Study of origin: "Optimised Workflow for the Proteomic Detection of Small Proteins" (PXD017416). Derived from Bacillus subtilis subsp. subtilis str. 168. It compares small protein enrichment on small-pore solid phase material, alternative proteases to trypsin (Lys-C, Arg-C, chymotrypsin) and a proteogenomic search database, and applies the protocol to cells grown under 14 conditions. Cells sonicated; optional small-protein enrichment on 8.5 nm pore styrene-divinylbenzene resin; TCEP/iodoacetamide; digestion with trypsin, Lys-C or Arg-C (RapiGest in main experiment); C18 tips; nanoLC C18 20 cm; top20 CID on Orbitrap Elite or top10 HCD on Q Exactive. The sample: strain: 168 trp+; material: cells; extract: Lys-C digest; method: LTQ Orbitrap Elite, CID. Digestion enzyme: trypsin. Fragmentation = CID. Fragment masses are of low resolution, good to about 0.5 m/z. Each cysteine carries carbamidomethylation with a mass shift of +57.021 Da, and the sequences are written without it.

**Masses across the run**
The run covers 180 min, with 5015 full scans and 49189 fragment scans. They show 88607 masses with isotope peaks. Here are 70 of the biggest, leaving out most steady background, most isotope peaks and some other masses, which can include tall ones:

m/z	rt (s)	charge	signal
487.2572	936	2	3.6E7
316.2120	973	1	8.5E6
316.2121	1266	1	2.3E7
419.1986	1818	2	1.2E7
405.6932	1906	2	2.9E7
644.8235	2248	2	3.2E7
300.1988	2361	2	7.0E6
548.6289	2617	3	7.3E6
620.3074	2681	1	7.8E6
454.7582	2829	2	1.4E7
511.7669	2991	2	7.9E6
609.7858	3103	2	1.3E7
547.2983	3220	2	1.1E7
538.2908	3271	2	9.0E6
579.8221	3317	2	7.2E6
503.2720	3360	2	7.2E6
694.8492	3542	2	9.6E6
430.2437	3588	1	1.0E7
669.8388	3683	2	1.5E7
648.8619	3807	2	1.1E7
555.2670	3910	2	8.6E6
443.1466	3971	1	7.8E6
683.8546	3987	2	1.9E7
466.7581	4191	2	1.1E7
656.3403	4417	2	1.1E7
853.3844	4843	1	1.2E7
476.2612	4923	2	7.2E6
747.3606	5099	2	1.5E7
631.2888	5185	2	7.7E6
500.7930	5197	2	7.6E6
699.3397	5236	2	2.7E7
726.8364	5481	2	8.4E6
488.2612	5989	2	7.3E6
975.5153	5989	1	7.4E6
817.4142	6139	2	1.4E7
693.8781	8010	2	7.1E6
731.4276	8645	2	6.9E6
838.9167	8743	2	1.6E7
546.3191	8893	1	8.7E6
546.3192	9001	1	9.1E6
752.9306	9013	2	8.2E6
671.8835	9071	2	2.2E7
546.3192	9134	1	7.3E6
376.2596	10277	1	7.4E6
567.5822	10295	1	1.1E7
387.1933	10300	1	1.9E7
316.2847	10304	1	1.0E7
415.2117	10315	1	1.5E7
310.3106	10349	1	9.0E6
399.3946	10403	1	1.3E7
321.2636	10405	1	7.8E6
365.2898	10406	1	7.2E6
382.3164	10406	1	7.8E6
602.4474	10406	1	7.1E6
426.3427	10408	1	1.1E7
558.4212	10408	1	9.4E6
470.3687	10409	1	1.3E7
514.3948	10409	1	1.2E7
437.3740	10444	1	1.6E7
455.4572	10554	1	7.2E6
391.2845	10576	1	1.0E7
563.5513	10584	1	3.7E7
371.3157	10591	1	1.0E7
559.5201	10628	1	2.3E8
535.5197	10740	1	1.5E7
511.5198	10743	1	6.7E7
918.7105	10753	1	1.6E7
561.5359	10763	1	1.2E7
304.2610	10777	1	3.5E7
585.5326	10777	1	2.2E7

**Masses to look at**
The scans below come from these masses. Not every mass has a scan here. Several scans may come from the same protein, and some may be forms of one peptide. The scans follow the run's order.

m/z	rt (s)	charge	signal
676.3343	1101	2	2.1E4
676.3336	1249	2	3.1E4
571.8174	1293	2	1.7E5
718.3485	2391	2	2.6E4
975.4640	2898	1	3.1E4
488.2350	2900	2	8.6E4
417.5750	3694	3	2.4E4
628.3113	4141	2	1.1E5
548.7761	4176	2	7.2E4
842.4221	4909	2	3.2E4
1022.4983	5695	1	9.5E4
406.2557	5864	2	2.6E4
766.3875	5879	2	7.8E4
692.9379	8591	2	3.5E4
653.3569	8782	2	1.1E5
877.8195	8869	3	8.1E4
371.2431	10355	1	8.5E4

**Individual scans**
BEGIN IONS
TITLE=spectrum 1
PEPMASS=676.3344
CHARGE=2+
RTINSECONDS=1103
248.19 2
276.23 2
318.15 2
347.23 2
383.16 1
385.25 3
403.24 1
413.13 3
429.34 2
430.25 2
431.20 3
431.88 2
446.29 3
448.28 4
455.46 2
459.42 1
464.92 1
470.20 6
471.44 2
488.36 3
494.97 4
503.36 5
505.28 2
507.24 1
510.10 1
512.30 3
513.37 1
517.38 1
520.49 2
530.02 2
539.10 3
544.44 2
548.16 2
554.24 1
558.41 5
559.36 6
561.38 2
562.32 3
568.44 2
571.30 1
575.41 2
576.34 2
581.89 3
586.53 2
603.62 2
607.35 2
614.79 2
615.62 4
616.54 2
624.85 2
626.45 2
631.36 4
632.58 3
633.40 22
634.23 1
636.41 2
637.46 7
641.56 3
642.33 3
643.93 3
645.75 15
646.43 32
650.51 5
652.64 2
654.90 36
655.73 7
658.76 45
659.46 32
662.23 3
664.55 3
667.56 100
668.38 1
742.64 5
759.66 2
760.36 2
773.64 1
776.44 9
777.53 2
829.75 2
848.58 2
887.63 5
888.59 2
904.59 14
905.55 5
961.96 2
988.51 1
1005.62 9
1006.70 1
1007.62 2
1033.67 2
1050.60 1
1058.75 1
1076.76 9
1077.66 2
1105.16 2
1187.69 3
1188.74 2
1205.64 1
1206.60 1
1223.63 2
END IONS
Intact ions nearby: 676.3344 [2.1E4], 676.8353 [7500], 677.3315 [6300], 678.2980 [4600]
Assigned peaks:
b3 347.23
b4-NH3 431.20
y3 446.29
b4 448.28
b5-NH3 488.36
y9++ 503.36
b6-NH3 559.36
y4 575.41
prec-H2O++ 667.56
y6 776.44
y8 904.59
y8 M+1 905.55
y9 1005.62
y9 M+1 1006.70
y10 1076.76
y10 M+1 1077.66
b11-H2O 1187.69
y11 1223.63
Possible identities:
- QFATGANSEQK(+43.01)K, high
Source protein: 5-methyltetrahydropteroyltriglutamate--homocysteine methyltransferase (metE, P80877)

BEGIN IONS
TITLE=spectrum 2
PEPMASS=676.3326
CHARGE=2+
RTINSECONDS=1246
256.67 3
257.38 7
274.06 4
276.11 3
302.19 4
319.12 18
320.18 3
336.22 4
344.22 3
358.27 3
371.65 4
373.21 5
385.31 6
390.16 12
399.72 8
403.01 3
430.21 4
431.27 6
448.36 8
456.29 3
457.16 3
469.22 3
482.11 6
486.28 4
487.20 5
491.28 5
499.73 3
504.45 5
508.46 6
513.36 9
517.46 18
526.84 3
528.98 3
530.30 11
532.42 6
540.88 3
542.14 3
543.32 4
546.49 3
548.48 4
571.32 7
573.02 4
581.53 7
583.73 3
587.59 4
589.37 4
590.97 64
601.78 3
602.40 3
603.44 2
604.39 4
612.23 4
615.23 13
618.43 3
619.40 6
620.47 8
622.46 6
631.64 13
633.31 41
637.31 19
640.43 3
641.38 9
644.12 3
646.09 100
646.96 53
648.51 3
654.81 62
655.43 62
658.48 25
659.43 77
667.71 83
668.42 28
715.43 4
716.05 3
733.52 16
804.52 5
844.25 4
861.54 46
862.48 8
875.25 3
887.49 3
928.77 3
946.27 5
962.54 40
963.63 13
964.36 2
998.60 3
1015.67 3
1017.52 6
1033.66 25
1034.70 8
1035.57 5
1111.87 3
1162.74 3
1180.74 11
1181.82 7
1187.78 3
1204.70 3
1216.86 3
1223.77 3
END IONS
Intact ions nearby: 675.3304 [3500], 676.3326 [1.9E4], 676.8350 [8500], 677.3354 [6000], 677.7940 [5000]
Assigned peaks:
b2-NH3 302.19
b2 319.12
b3-NH3 373.21
y3-H2O 385.31
b3 390.16
b4 491.28
y10++ 517.46
b5-H2O 530.30
y4 532.42
b5 548.48
y11++ 590.97
prec-H2O++ 667.71
y6 733.52
y7 804.52
y8 861.54
y8 M+1 862.48
y9 962.54
y9 M+1 963.63
y10-H2O 1015.67
y10 1033.66
y10 M+1 1034.70
y11-H2O 1162.74
y11 1180.74
y11 M+1 1181.82
Possible identities:
- (+43.01)-QFATGANSEQKK, high
Source protein: 5-methyltetrahydropteroyltriglutamate--homocysteine methyltransferase (metE, P80877)

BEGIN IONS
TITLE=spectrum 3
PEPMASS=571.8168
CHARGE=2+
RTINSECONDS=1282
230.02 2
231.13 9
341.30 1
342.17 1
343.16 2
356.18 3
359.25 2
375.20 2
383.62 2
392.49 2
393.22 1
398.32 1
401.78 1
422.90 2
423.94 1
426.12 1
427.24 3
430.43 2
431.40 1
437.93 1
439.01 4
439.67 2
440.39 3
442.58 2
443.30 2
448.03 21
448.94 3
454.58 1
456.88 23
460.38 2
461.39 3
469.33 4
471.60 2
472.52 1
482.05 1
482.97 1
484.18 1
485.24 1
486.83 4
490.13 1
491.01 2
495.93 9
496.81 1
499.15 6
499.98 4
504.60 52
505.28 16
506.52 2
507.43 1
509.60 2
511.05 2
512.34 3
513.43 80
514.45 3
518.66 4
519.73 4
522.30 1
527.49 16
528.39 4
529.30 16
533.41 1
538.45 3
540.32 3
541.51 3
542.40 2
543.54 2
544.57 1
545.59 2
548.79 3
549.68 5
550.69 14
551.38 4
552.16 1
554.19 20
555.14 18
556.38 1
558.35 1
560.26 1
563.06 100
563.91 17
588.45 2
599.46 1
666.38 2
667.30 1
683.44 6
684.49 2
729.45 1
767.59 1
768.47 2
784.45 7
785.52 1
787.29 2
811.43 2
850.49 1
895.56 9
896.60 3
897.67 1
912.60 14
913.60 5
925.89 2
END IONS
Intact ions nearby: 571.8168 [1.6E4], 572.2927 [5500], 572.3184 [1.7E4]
Assigned peaks:
y2 231.13
b3 356.18
y3 359.25
b4 427.24
b8++ 456.88
b9-H2O++ 504.60
b9++ 513.43
b5-NH3 538.45
prec-H2O++ 563.06
y5 588.45
b6 683.44
b6 M+1 684.49
b7 784.45
b7 M+1 785.52
b8-NH3 895.56
b8-NH3 M+1 896.60
b8 912.60
b8 M+1 913.60
Possible identities:
- QARAQQTQLV, high
Source protein: 5-methyltetrahydropteroyltriglutamate--homocysteine methyltransferase (metE, P80877)

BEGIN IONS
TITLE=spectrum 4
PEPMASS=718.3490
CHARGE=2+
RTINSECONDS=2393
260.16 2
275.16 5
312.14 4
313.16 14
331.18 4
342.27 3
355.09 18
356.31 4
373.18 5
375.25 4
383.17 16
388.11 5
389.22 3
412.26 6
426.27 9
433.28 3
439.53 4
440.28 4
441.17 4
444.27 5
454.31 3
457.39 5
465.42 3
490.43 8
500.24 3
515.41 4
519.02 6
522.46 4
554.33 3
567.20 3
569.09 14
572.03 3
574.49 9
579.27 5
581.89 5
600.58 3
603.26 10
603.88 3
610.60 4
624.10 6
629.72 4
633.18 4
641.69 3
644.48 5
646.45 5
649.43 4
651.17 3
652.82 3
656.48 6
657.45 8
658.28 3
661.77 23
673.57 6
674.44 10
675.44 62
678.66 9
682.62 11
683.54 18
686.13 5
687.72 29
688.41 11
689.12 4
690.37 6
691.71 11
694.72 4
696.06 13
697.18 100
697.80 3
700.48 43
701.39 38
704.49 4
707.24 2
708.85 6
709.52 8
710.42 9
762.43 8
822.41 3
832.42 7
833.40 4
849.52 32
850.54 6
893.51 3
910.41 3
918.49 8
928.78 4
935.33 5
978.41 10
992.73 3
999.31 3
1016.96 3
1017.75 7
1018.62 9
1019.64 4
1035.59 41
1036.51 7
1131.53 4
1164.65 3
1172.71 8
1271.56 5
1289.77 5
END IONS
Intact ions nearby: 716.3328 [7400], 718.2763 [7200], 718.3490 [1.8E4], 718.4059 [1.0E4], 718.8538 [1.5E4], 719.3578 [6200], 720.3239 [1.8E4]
Assigned peaks:
a3 260.16
y3 375.25
b4-H2O 383.17
y4 490.43
y11++ 603.26
b7 674.44
prec-H2O++ 709.52
y6 762.43
y7 849.52
y7 M+1 850.54
a9 918.49
y8 978.41
y9-NH3 1018.62
y9-NH3 M+1 1019.64
y9 1035.59
y9 M+1 1036.51
b11-H2O 1172.71
b12-H2O 1271.56
Possible identities:
- ETGIGESTK(+43.01)DEVK, high
Source protein: PTS system trehalose-specific EIIBC component (treP, P39794)

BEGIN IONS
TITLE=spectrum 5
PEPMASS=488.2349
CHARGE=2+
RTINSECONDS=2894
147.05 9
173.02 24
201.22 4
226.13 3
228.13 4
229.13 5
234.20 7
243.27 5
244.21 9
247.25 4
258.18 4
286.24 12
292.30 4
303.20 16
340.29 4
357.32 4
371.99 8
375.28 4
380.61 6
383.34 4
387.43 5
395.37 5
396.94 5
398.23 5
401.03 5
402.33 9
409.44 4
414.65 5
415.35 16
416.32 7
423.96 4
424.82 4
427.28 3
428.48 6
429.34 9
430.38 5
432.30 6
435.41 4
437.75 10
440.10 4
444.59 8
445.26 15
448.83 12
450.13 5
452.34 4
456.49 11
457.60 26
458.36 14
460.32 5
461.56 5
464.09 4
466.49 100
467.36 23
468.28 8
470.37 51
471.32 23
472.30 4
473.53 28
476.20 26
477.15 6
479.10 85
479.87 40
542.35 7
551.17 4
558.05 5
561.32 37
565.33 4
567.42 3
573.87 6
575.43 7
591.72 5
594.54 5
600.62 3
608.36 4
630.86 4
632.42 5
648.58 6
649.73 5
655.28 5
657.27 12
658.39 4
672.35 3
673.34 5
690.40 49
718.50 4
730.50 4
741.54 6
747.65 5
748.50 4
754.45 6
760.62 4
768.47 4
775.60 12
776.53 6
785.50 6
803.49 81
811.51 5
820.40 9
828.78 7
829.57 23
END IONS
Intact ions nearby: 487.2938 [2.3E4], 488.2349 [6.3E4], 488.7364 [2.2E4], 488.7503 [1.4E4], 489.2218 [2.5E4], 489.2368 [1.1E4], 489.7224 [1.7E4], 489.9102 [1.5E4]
Assigned peaks:
y1 147.05
b1 173.02
a2 258.18
b2 286.24
y3 303.20
y7++ 402.33
b3 415.35
y4 432.30
prec-H2O++ 479.10
y5 561.32
b5-H2O 655.28
y6-H2O 672.35
y6 690.40
y7-H2O 785.50
y7 803.49
b7 829.57
Possible identities:
- (+43.01)-ELEEEGVK, high
Source protein: 5-methyltetrahydropteroyltriglutamate--homocysteine methyltransferase (metE, P80877)

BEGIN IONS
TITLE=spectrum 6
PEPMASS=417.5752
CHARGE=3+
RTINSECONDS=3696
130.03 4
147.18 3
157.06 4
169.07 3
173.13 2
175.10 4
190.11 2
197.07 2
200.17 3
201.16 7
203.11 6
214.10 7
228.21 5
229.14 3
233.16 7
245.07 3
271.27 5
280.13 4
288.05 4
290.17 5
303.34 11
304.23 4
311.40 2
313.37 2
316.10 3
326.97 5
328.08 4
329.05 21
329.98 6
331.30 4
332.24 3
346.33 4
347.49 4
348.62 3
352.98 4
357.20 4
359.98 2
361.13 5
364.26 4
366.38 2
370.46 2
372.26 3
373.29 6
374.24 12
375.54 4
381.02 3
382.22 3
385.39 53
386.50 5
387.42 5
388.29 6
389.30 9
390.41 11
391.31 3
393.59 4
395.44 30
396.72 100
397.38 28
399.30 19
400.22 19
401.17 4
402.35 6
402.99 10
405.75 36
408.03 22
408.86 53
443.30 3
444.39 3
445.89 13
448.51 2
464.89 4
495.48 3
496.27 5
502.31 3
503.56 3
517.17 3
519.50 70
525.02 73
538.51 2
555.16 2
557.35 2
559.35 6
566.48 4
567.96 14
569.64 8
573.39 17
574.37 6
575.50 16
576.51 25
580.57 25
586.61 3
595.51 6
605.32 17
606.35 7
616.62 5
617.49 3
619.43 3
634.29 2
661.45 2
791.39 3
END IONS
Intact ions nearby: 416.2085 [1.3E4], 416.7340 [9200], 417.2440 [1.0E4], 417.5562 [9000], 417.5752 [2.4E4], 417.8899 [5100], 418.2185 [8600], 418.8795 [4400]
Assigned peaks:
y1 147.18
b2 203.11
b3 290.17
b6++ 329.05
b8++ 445.89
y9++ 525.02
b5 559.35
y10++ 575.50
Possible identities:
- TTSRLPFSLTK, very high
Source protein: Probable ATP-dependent helicase YpvA (ypvA, P50831)

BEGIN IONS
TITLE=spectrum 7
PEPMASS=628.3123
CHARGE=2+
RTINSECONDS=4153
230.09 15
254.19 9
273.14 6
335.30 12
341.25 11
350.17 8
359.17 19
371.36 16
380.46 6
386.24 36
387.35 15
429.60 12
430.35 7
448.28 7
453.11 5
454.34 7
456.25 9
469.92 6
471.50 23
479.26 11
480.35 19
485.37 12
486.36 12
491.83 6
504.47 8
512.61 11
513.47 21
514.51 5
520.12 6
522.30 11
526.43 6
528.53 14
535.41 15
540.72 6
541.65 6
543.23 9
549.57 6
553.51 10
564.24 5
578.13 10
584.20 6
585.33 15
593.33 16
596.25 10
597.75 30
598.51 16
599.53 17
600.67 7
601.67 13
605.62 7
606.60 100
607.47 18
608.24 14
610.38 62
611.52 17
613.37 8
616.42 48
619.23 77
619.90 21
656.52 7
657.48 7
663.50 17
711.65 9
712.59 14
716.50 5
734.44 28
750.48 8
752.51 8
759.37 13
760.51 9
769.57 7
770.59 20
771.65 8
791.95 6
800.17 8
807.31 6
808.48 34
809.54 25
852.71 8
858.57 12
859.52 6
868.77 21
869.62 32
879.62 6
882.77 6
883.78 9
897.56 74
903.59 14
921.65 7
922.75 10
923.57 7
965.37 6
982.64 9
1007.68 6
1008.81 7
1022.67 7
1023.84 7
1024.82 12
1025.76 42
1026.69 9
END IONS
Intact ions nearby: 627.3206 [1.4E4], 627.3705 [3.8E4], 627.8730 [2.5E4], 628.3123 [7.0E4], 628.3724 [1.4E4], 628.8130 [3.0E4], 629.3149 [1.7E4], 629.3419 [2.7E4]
Assigned peaks:
y3 335.30
b3-H2O 341.25
b3 359.17
y4 448.28
b4 522.30
y5 535.41
b5 593.33
prec-H2O++ 619.23
y6 663.50
y7-H2O 716.50
y7 734.44
b7 808.48
y8-H2O 879.62
y8 897.56
b8-H2O 903.59
b8 921.65
b9 1022.67
Possible identities:
- (+43.01)-DTVYAQSLTSK, moderate
Source protein: 5-methyltetrahydropteroyltriglutamate--homocysteine methyltransferase (metE, P80877), if the peptide is right

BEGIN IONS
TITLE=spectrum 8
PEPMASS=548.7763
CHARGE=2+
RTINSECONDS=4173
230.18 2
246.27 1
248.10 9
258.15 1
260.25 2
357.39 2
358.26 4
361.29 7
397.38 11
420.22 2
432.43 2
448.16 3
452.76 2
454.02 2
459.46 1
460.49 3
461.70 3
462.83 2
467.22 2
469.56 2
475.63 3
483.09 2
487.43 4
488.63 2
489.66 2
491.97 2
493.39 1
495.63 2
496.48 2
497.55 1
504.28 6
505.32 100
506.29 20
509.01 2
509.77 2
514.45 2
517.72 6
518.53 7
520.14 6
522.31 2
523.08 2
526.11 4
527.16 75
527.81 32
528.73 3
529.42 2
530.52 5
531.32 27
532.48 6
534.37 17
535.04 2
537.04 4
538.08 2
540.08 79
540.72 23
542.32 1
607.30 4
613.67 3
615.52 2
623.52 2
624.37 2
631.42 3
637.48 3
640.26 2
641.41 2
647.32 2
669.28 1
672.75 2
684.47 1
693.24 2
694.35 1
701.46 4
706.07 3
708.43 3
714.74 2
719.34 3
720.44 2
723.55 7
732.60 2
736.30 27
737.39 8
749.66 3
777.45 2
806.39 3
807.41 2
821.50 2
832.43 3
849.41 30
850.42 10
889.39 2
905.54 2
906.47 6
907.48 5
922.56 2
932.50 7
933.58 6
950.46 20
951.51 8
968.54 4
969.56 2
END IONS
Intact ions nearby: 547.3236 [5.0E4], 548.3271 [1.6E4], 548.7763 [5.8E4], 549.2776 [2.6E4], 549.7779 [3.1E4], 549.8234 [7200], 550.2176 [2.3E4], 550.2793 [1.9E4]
Assigned peaks:
y2-H2O 230.18
y2 248.10
y3 361.29
y6++ 397.38
prec-H2O++ 540.08
prec-NH3++ 540.72
b4 607.30
b5-NH3 719.34
b5-NH3 M+1 720.44
b5 736.30
b5 M+1 737.39
b6-NH3 832.43
b6 849.41
b6 M+1 850.42
b7-H2O 932.50
b7 950.46
b7 M+1 951.51
Possible identities:
- (+43.01)-MERFEITK, high
Source protein: Molybdopterin synthase catalytic subunit (moaE, O31705)

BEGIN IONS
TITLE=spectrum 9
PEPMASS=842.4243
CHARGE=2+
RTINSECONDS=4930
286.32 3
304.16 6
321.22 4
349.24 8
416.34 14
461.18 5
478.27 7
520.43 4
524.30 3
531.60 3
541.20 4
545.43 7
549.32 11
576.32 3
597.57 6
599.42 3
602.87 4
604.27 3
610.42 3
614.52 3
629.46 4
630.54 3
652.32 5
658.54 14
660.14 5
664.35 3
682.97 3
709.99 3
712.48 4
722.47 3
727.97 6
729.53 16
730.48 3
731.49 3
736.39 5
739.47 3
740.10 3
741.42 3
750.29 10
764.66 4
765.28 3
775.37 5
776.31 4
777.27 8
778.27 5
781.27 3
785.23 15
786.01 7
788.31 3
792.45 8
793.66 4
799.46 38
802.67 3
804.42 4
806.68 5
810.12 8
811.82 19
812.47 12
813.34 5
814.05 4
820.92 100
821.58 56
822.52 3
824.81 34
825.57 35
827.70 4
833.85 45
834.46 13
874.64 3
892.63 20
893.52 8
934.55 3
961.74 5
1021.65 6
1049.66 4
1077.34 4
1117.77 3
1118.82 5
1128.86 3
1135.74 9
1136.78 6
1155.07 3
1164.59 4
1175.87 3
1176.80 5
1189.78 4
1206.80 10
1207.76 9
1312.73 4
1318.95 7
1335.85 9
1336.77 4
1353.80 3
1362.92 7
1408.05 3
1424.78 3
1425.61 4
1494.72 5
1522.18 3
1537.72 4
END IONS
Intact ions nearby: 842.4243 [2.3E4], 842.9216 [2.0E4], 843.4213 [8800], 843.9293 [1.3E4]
Assigned peaks:
a3 321.22
b3 349.24
y3 416.34
b4 478.27
y4 545.43
b5 549.32
y5 658.54
y6 729.53
y6 M+1 730.48
y12++ 750.29
b7-NH3 775.37
b7 792.45
prec-H2O++ 833.85
y7-H2O 874.64
y7 892.63
y7 M+1 893.52
y8 1021.65
y9-H2O 1117.77
y9 1135.74
y9 M+1 1136.78
y10-NH3 1189.78
y10 1206.80
y10 M+1 1207.76
y11 1335.85
y11 M+1 1336.77
b12 1424.78
Possible identities:
- (+43.01)-AAYEANEYAIERIK, high
Source protein: Molybdopterin synthase catalytic subunit (moaE, O31705)

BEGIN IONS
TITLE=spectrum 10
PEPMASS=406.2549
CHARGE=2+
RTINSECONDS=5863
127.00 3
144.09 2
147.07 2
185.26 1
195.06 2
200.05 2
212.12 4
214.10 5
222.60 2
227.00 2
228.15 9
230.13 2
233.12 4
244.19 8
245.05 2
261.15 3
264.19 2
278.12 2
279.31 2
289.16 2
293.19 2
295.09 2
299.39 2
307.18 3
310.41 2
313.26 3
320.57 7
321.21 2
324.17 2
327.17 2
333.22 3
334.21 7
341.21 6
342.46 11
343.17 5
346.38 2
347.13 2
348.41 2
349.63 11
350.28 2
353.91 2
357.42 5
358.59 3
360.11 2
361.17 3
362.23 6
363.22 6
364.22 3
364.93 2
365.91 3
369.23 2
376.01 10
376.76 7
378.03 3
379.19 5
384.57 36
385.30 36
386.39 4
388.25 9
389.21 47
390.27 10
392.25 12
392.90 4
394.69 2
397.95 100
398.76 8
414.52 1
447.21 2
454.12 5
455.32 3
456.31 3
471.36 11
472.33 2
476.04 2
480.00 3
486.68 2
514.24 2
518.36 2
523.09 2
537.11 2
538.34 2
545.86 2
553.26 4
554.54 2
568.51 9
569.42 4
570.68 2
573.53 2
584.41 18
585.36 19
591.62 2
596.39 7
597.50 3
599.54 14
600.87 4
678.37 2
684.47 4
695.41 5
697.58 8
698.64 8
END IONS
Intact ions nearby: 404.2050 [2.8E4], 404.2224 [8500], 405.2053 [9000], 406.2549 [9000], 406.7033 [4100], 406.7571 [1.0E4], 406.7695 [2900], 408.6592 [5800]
Assigned peaks:
b3 228.15
y2 244.19
y4 471.36
y4 M+1 472.33
b6 568.51
b6 M+1 569.42
y5 584.41
Possible identities:
- GVAILNPK, low
Source protein: Ribonuclease YeeF family protein (P5658_02485, A0AC62A1W7), if the peptide is right

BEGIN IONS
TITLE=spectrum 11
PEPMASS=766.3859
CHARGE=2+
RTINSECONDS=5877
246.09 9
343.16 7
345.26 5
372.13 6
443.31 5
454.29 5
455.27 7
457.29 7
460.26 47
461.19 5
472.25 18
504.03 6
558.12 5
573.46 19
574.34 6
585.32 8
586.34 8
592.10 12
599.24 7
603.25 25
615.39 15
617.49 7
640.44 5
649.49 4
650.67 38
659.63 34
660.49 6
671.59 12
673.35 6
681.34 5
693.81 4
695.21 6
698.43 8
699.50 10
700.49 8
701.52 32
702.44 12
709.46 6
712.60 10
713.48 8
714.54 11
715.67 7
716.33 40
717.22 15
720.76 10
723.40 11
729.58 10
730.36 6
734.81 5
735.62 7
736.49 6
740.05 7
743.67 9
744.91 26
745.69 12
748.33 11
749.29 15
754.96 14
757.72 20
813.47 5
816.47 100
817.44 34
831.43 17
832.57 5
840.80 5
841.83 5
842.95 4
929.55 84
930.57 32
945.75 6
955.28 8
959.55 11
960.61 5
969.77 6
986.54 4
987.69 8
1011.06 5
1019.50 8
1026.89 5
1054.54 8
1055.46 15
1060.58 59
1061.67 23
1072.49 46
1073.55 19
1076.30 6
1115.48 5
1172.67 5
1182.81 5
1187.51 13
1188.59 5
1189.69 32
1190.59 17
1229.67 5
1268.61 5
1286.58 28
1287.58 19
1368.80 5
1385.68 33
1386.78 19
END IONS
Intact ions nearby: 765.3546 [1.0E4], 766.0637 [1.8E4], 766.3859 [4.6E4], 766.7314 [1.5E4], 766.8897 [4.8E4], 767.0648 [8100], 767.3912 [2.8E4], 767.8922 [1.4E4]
Assigned peaks:
y2 246.09
b3 343.16
y3 345.26
y4-NH3 443.31
b4-H2O 454.29
b4-NH3 455.27
y4 460.26
y4 M+1 461.19
b4 472.25
y5 573.46
y5 M+1 574.34
b5-H2O 585.32
b5-NH3 or y10-H2O++ 586.34
b5 603.25
y11++ 659.63
b6-H2O 698.43
y6 701.52
y6 M+1 702.44
b6 716.33
b6 M+1 717.22
prec-H2O++ 757.72
b7-H2O 813.47
y7 816.47
y7 M+1 817.44
b7 831.43
b7 M+1 832.57
y8 929.55
y8 M+1 930.57
b8 959.55
b8 M+1 960.61
b9-H2O 1054.54
b9-NH3 1055.46
y9 1060.58
y9 M+1 1061.67
b9 1072.49
b9 M+1 1073.55
y10-NH3 1172.67
b10 1187.51
b10 M+1 1188.59
y10 1189.69
y10 M+1 1190.59
b11-H2O 1268.61
b11 1286.58
b11 M+1 1287.58
b12 1385.68
b12 M+1 1386.78
Possible identities:
- VDQEMLDQIDVVK, very high
Source protein: PTS system trehalose-specific EIIBC component (treP, P39794)

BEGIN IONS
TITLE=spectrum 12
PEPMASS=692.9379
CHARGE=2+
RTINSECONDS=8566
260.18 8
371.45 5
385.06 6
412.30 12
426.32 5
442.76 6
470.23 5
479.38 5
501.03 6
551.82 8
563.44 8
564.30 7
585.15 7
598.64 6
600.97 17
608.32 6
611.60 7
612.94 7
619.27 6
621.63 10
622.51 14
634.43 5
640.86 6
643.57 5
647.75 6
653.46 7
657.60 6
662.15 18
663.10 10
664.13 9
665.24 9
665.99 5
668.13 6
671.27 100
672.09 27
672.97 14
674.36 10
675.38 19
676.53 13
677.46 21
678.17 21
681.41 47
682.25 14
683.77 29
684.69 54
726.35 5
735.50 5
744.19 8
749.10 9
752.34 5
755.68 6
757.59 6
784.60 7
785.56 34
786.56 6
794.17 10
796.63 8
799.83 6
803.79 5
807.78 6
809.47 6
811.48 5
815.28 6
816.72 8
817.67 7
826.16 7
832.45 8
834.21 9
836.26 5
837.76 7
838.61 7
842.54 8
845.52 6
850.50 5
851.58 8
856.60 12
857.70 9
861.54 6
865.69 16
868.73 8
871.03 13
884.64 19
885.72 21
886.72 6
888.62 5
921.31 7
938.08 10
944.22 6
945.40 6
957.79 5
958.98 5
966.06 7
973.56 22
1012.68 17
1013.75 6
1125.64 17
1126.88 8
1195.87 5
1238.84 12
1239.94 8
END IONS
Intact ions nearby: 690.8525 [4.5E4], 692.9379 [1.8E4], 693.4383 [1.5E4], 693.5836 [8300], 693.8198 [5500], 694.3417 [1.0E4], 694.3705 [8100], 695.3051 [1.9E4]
Assigned peaks:
y2 260.18
b3 412.30
b9++ 563.44
b5 622.51
a6 757.59
b6 785.56
b6 M+1 786.56
a7 856.60
b7 884.64
y8 973.56
b8 1012.68
b8 M+1 1013.75
b9 1125.64
b10 1238.84
b10 M+1 1239.94
Possible identities:
- (+43.01)-RLVPLYVQLLK, low
Source protein: 5-methyltetrahydropteroyltriglutamate--homocysteine methyltransferase (metE, P80877), if the peptide is right

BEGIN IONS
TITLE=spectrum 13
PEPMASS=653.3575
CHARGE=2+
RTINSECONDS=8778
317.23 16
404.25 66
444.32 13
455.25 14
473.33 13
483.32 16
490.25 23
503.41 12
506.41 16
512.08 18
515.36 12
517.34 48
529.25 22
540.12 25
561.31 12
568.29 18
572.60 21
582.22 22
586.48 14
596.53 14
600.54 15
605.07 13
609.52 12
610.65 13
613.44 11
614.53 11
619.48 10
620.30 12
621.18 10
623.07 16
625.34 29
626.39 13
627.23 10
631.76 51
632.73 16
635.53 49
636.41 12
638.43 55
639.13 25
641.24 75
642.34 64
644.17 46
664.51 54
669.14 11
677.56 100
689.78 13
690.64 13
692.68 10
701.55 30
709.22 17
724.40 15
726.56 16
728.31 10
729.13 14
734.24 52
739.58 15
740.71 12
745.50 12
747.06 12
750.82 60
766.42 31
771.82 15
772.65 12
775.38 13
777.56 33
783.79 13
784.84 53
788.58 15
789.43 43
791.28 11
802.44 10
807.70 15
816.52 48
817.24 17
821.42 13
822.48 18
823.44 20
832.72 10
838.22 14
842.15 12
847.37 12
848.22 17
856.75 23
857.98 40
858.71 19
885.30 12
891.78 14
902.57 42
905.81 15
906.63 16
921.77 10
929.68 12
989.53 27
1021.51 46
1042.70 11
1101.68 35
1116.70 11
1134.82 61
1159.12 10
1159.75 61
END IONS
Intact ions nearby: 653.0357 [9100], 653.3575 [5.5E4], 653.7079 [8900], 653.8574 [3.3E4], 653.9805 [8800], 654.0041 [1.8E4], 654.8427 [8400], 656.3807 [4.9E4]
Assigned peaks:
y3 317.23
y4 404.25
y5 517.34
b4 529.25
b5-NH3 625.34
b5-NH3 M+1 626.39
prec-H2O++ 644.17
y6 664.51
y7 777.56
b6 789.43
b7 902.57
y8 906.63
b8 989.53
y9 1021.51
y10-H2O 1116.70
y10 1134.82
b10 1159.75
Possible identities:
- (+43.01)-QIDELFLSAVK, high
Source protein: 5-methyltetrahydropteroyltriglutamate--homocysteine methyltransferase (metE, P80877)

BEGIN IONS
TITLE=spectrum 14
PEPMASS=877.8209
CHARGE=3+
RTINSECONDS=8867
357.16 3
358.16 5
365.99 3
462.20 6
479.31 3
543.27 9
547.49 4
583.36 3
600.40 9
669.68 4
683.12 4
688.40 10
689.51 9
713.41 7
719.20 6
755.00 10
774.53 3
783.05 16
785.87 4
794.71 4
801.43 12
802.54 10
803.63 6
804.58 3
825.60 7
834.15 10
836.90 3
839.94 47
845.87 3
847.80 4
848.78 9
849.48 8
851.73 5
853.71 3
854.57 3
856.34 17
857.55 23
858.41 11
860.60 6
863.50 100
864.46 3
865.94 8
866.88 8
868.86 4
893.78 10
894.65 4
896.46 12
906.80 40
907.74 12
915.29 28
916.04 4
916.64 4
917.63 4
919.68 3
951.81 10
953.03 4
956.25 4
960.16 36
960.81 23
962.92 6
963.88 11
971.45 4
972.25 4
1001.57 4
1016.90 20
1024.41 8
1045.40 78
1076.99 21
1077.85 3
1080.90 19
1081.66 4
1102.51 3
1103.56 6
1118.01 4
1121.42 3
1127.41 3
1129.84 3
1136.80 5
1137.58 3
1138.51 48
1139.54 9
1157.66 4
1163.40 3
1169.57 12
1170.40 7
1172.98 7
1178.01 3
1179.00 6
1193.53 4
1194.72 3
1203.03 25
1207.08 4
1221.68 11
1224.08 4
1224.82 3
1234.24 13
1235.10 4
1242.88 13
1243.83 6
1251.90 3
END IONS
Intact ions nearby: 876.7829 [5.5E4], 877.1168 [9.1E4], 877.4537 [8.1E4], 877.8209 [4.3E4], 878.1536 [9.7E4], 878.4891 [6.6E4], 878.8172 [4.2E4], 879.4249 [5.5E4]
Assigned peaks:
b5 543.27
b6 600.40
b7 713.41
y14++ 783.05
y15++ or y23+++ 839.94
y16++ 896.46
y17++ 960.16
y18++ 1016.90
y19++ 1045.40
y20++ 1080.90
y21++ or b21++ 1138.51
y22++ 1203.03
b23-H2O++ 1234.24
Possible identities:
- (+43.01)-ALEDAGIQIIQVDEPALREGLPLK, moderate
Source protein: 5-methyltetrahydropteroyltriglutamate--homocysteine methyltransferase (metE, P80877), if the peptide is right

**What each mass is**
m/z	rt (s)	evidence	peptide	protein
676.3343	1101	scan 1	QFATGANSEQK(+43.01)K	metE
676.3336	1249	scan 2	(+43.01)-QFATGANSEQKK	metE
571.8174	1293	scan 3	QARAQQTQLV	metE
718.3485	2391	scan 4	ETGIGESTK(+43.01)DEVK	treP
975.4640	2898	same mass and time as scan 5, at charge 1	(+43.01)-ELEEEGVK	metE
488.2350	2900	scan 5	(+43.01)-ELEEEGVK	metE
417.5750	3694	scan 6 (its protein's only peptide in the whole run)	TTSRLPFSLTK	ypvA (rests on one peptide)
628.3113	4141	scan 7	(+43.01)-DTVYAQSLTSK (uncertain)	metE, if the peptide is right
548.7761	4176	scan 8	(+43.01)-MERFEITK	moaE
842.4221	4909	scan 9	(+43.01)-AAYEANEYAIERIK	moaE
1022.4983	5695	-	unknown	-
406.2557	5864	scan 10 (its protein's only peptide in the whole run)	GVAILNPK (only a guess)	Ribonuclease YeeF family protein (A0AC62A1W7), if the peptide is right (rests on one peptide)
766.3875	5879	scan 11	VDQEMLDQIDVVK	treP
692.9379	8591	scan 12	(+43.01)-RLVPLYVQLLK (only a guess)	metE, if the peptide is right
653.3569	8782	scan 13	(+43.01)-QIDELFLSAVK	metE
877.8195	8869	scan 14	(+43.01)-ALEDAGIQIIQVDEPALREGLPLK (uncertain)	metE, if the peptide is right
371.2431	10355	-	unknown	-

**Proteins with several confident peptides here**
- Scans 1, 2, 3, 5 and 13: 4 peptides of 5-methyltetrahydropteroyltriglutamate--homocysteine methyltransferase (metE, P80877). These scans cover residues 40-50, 192-199, 387-398 and 753-762 of its 762 residues. Scans 7, 12 and 14 may belong here too.
- Scans 4 and 11: 2 peptides of PTS system trehalose-specific EIIBC component (treP, P39794). These scans cover residues 41-53 and 81-93 of its 470 residues.
- Scans 8 and 9: 2 peptides of Molybdopterin synthase catalytic subunit (moaE, O31705). These scans cover residues 1-8 and 103-116 of its 157 residues.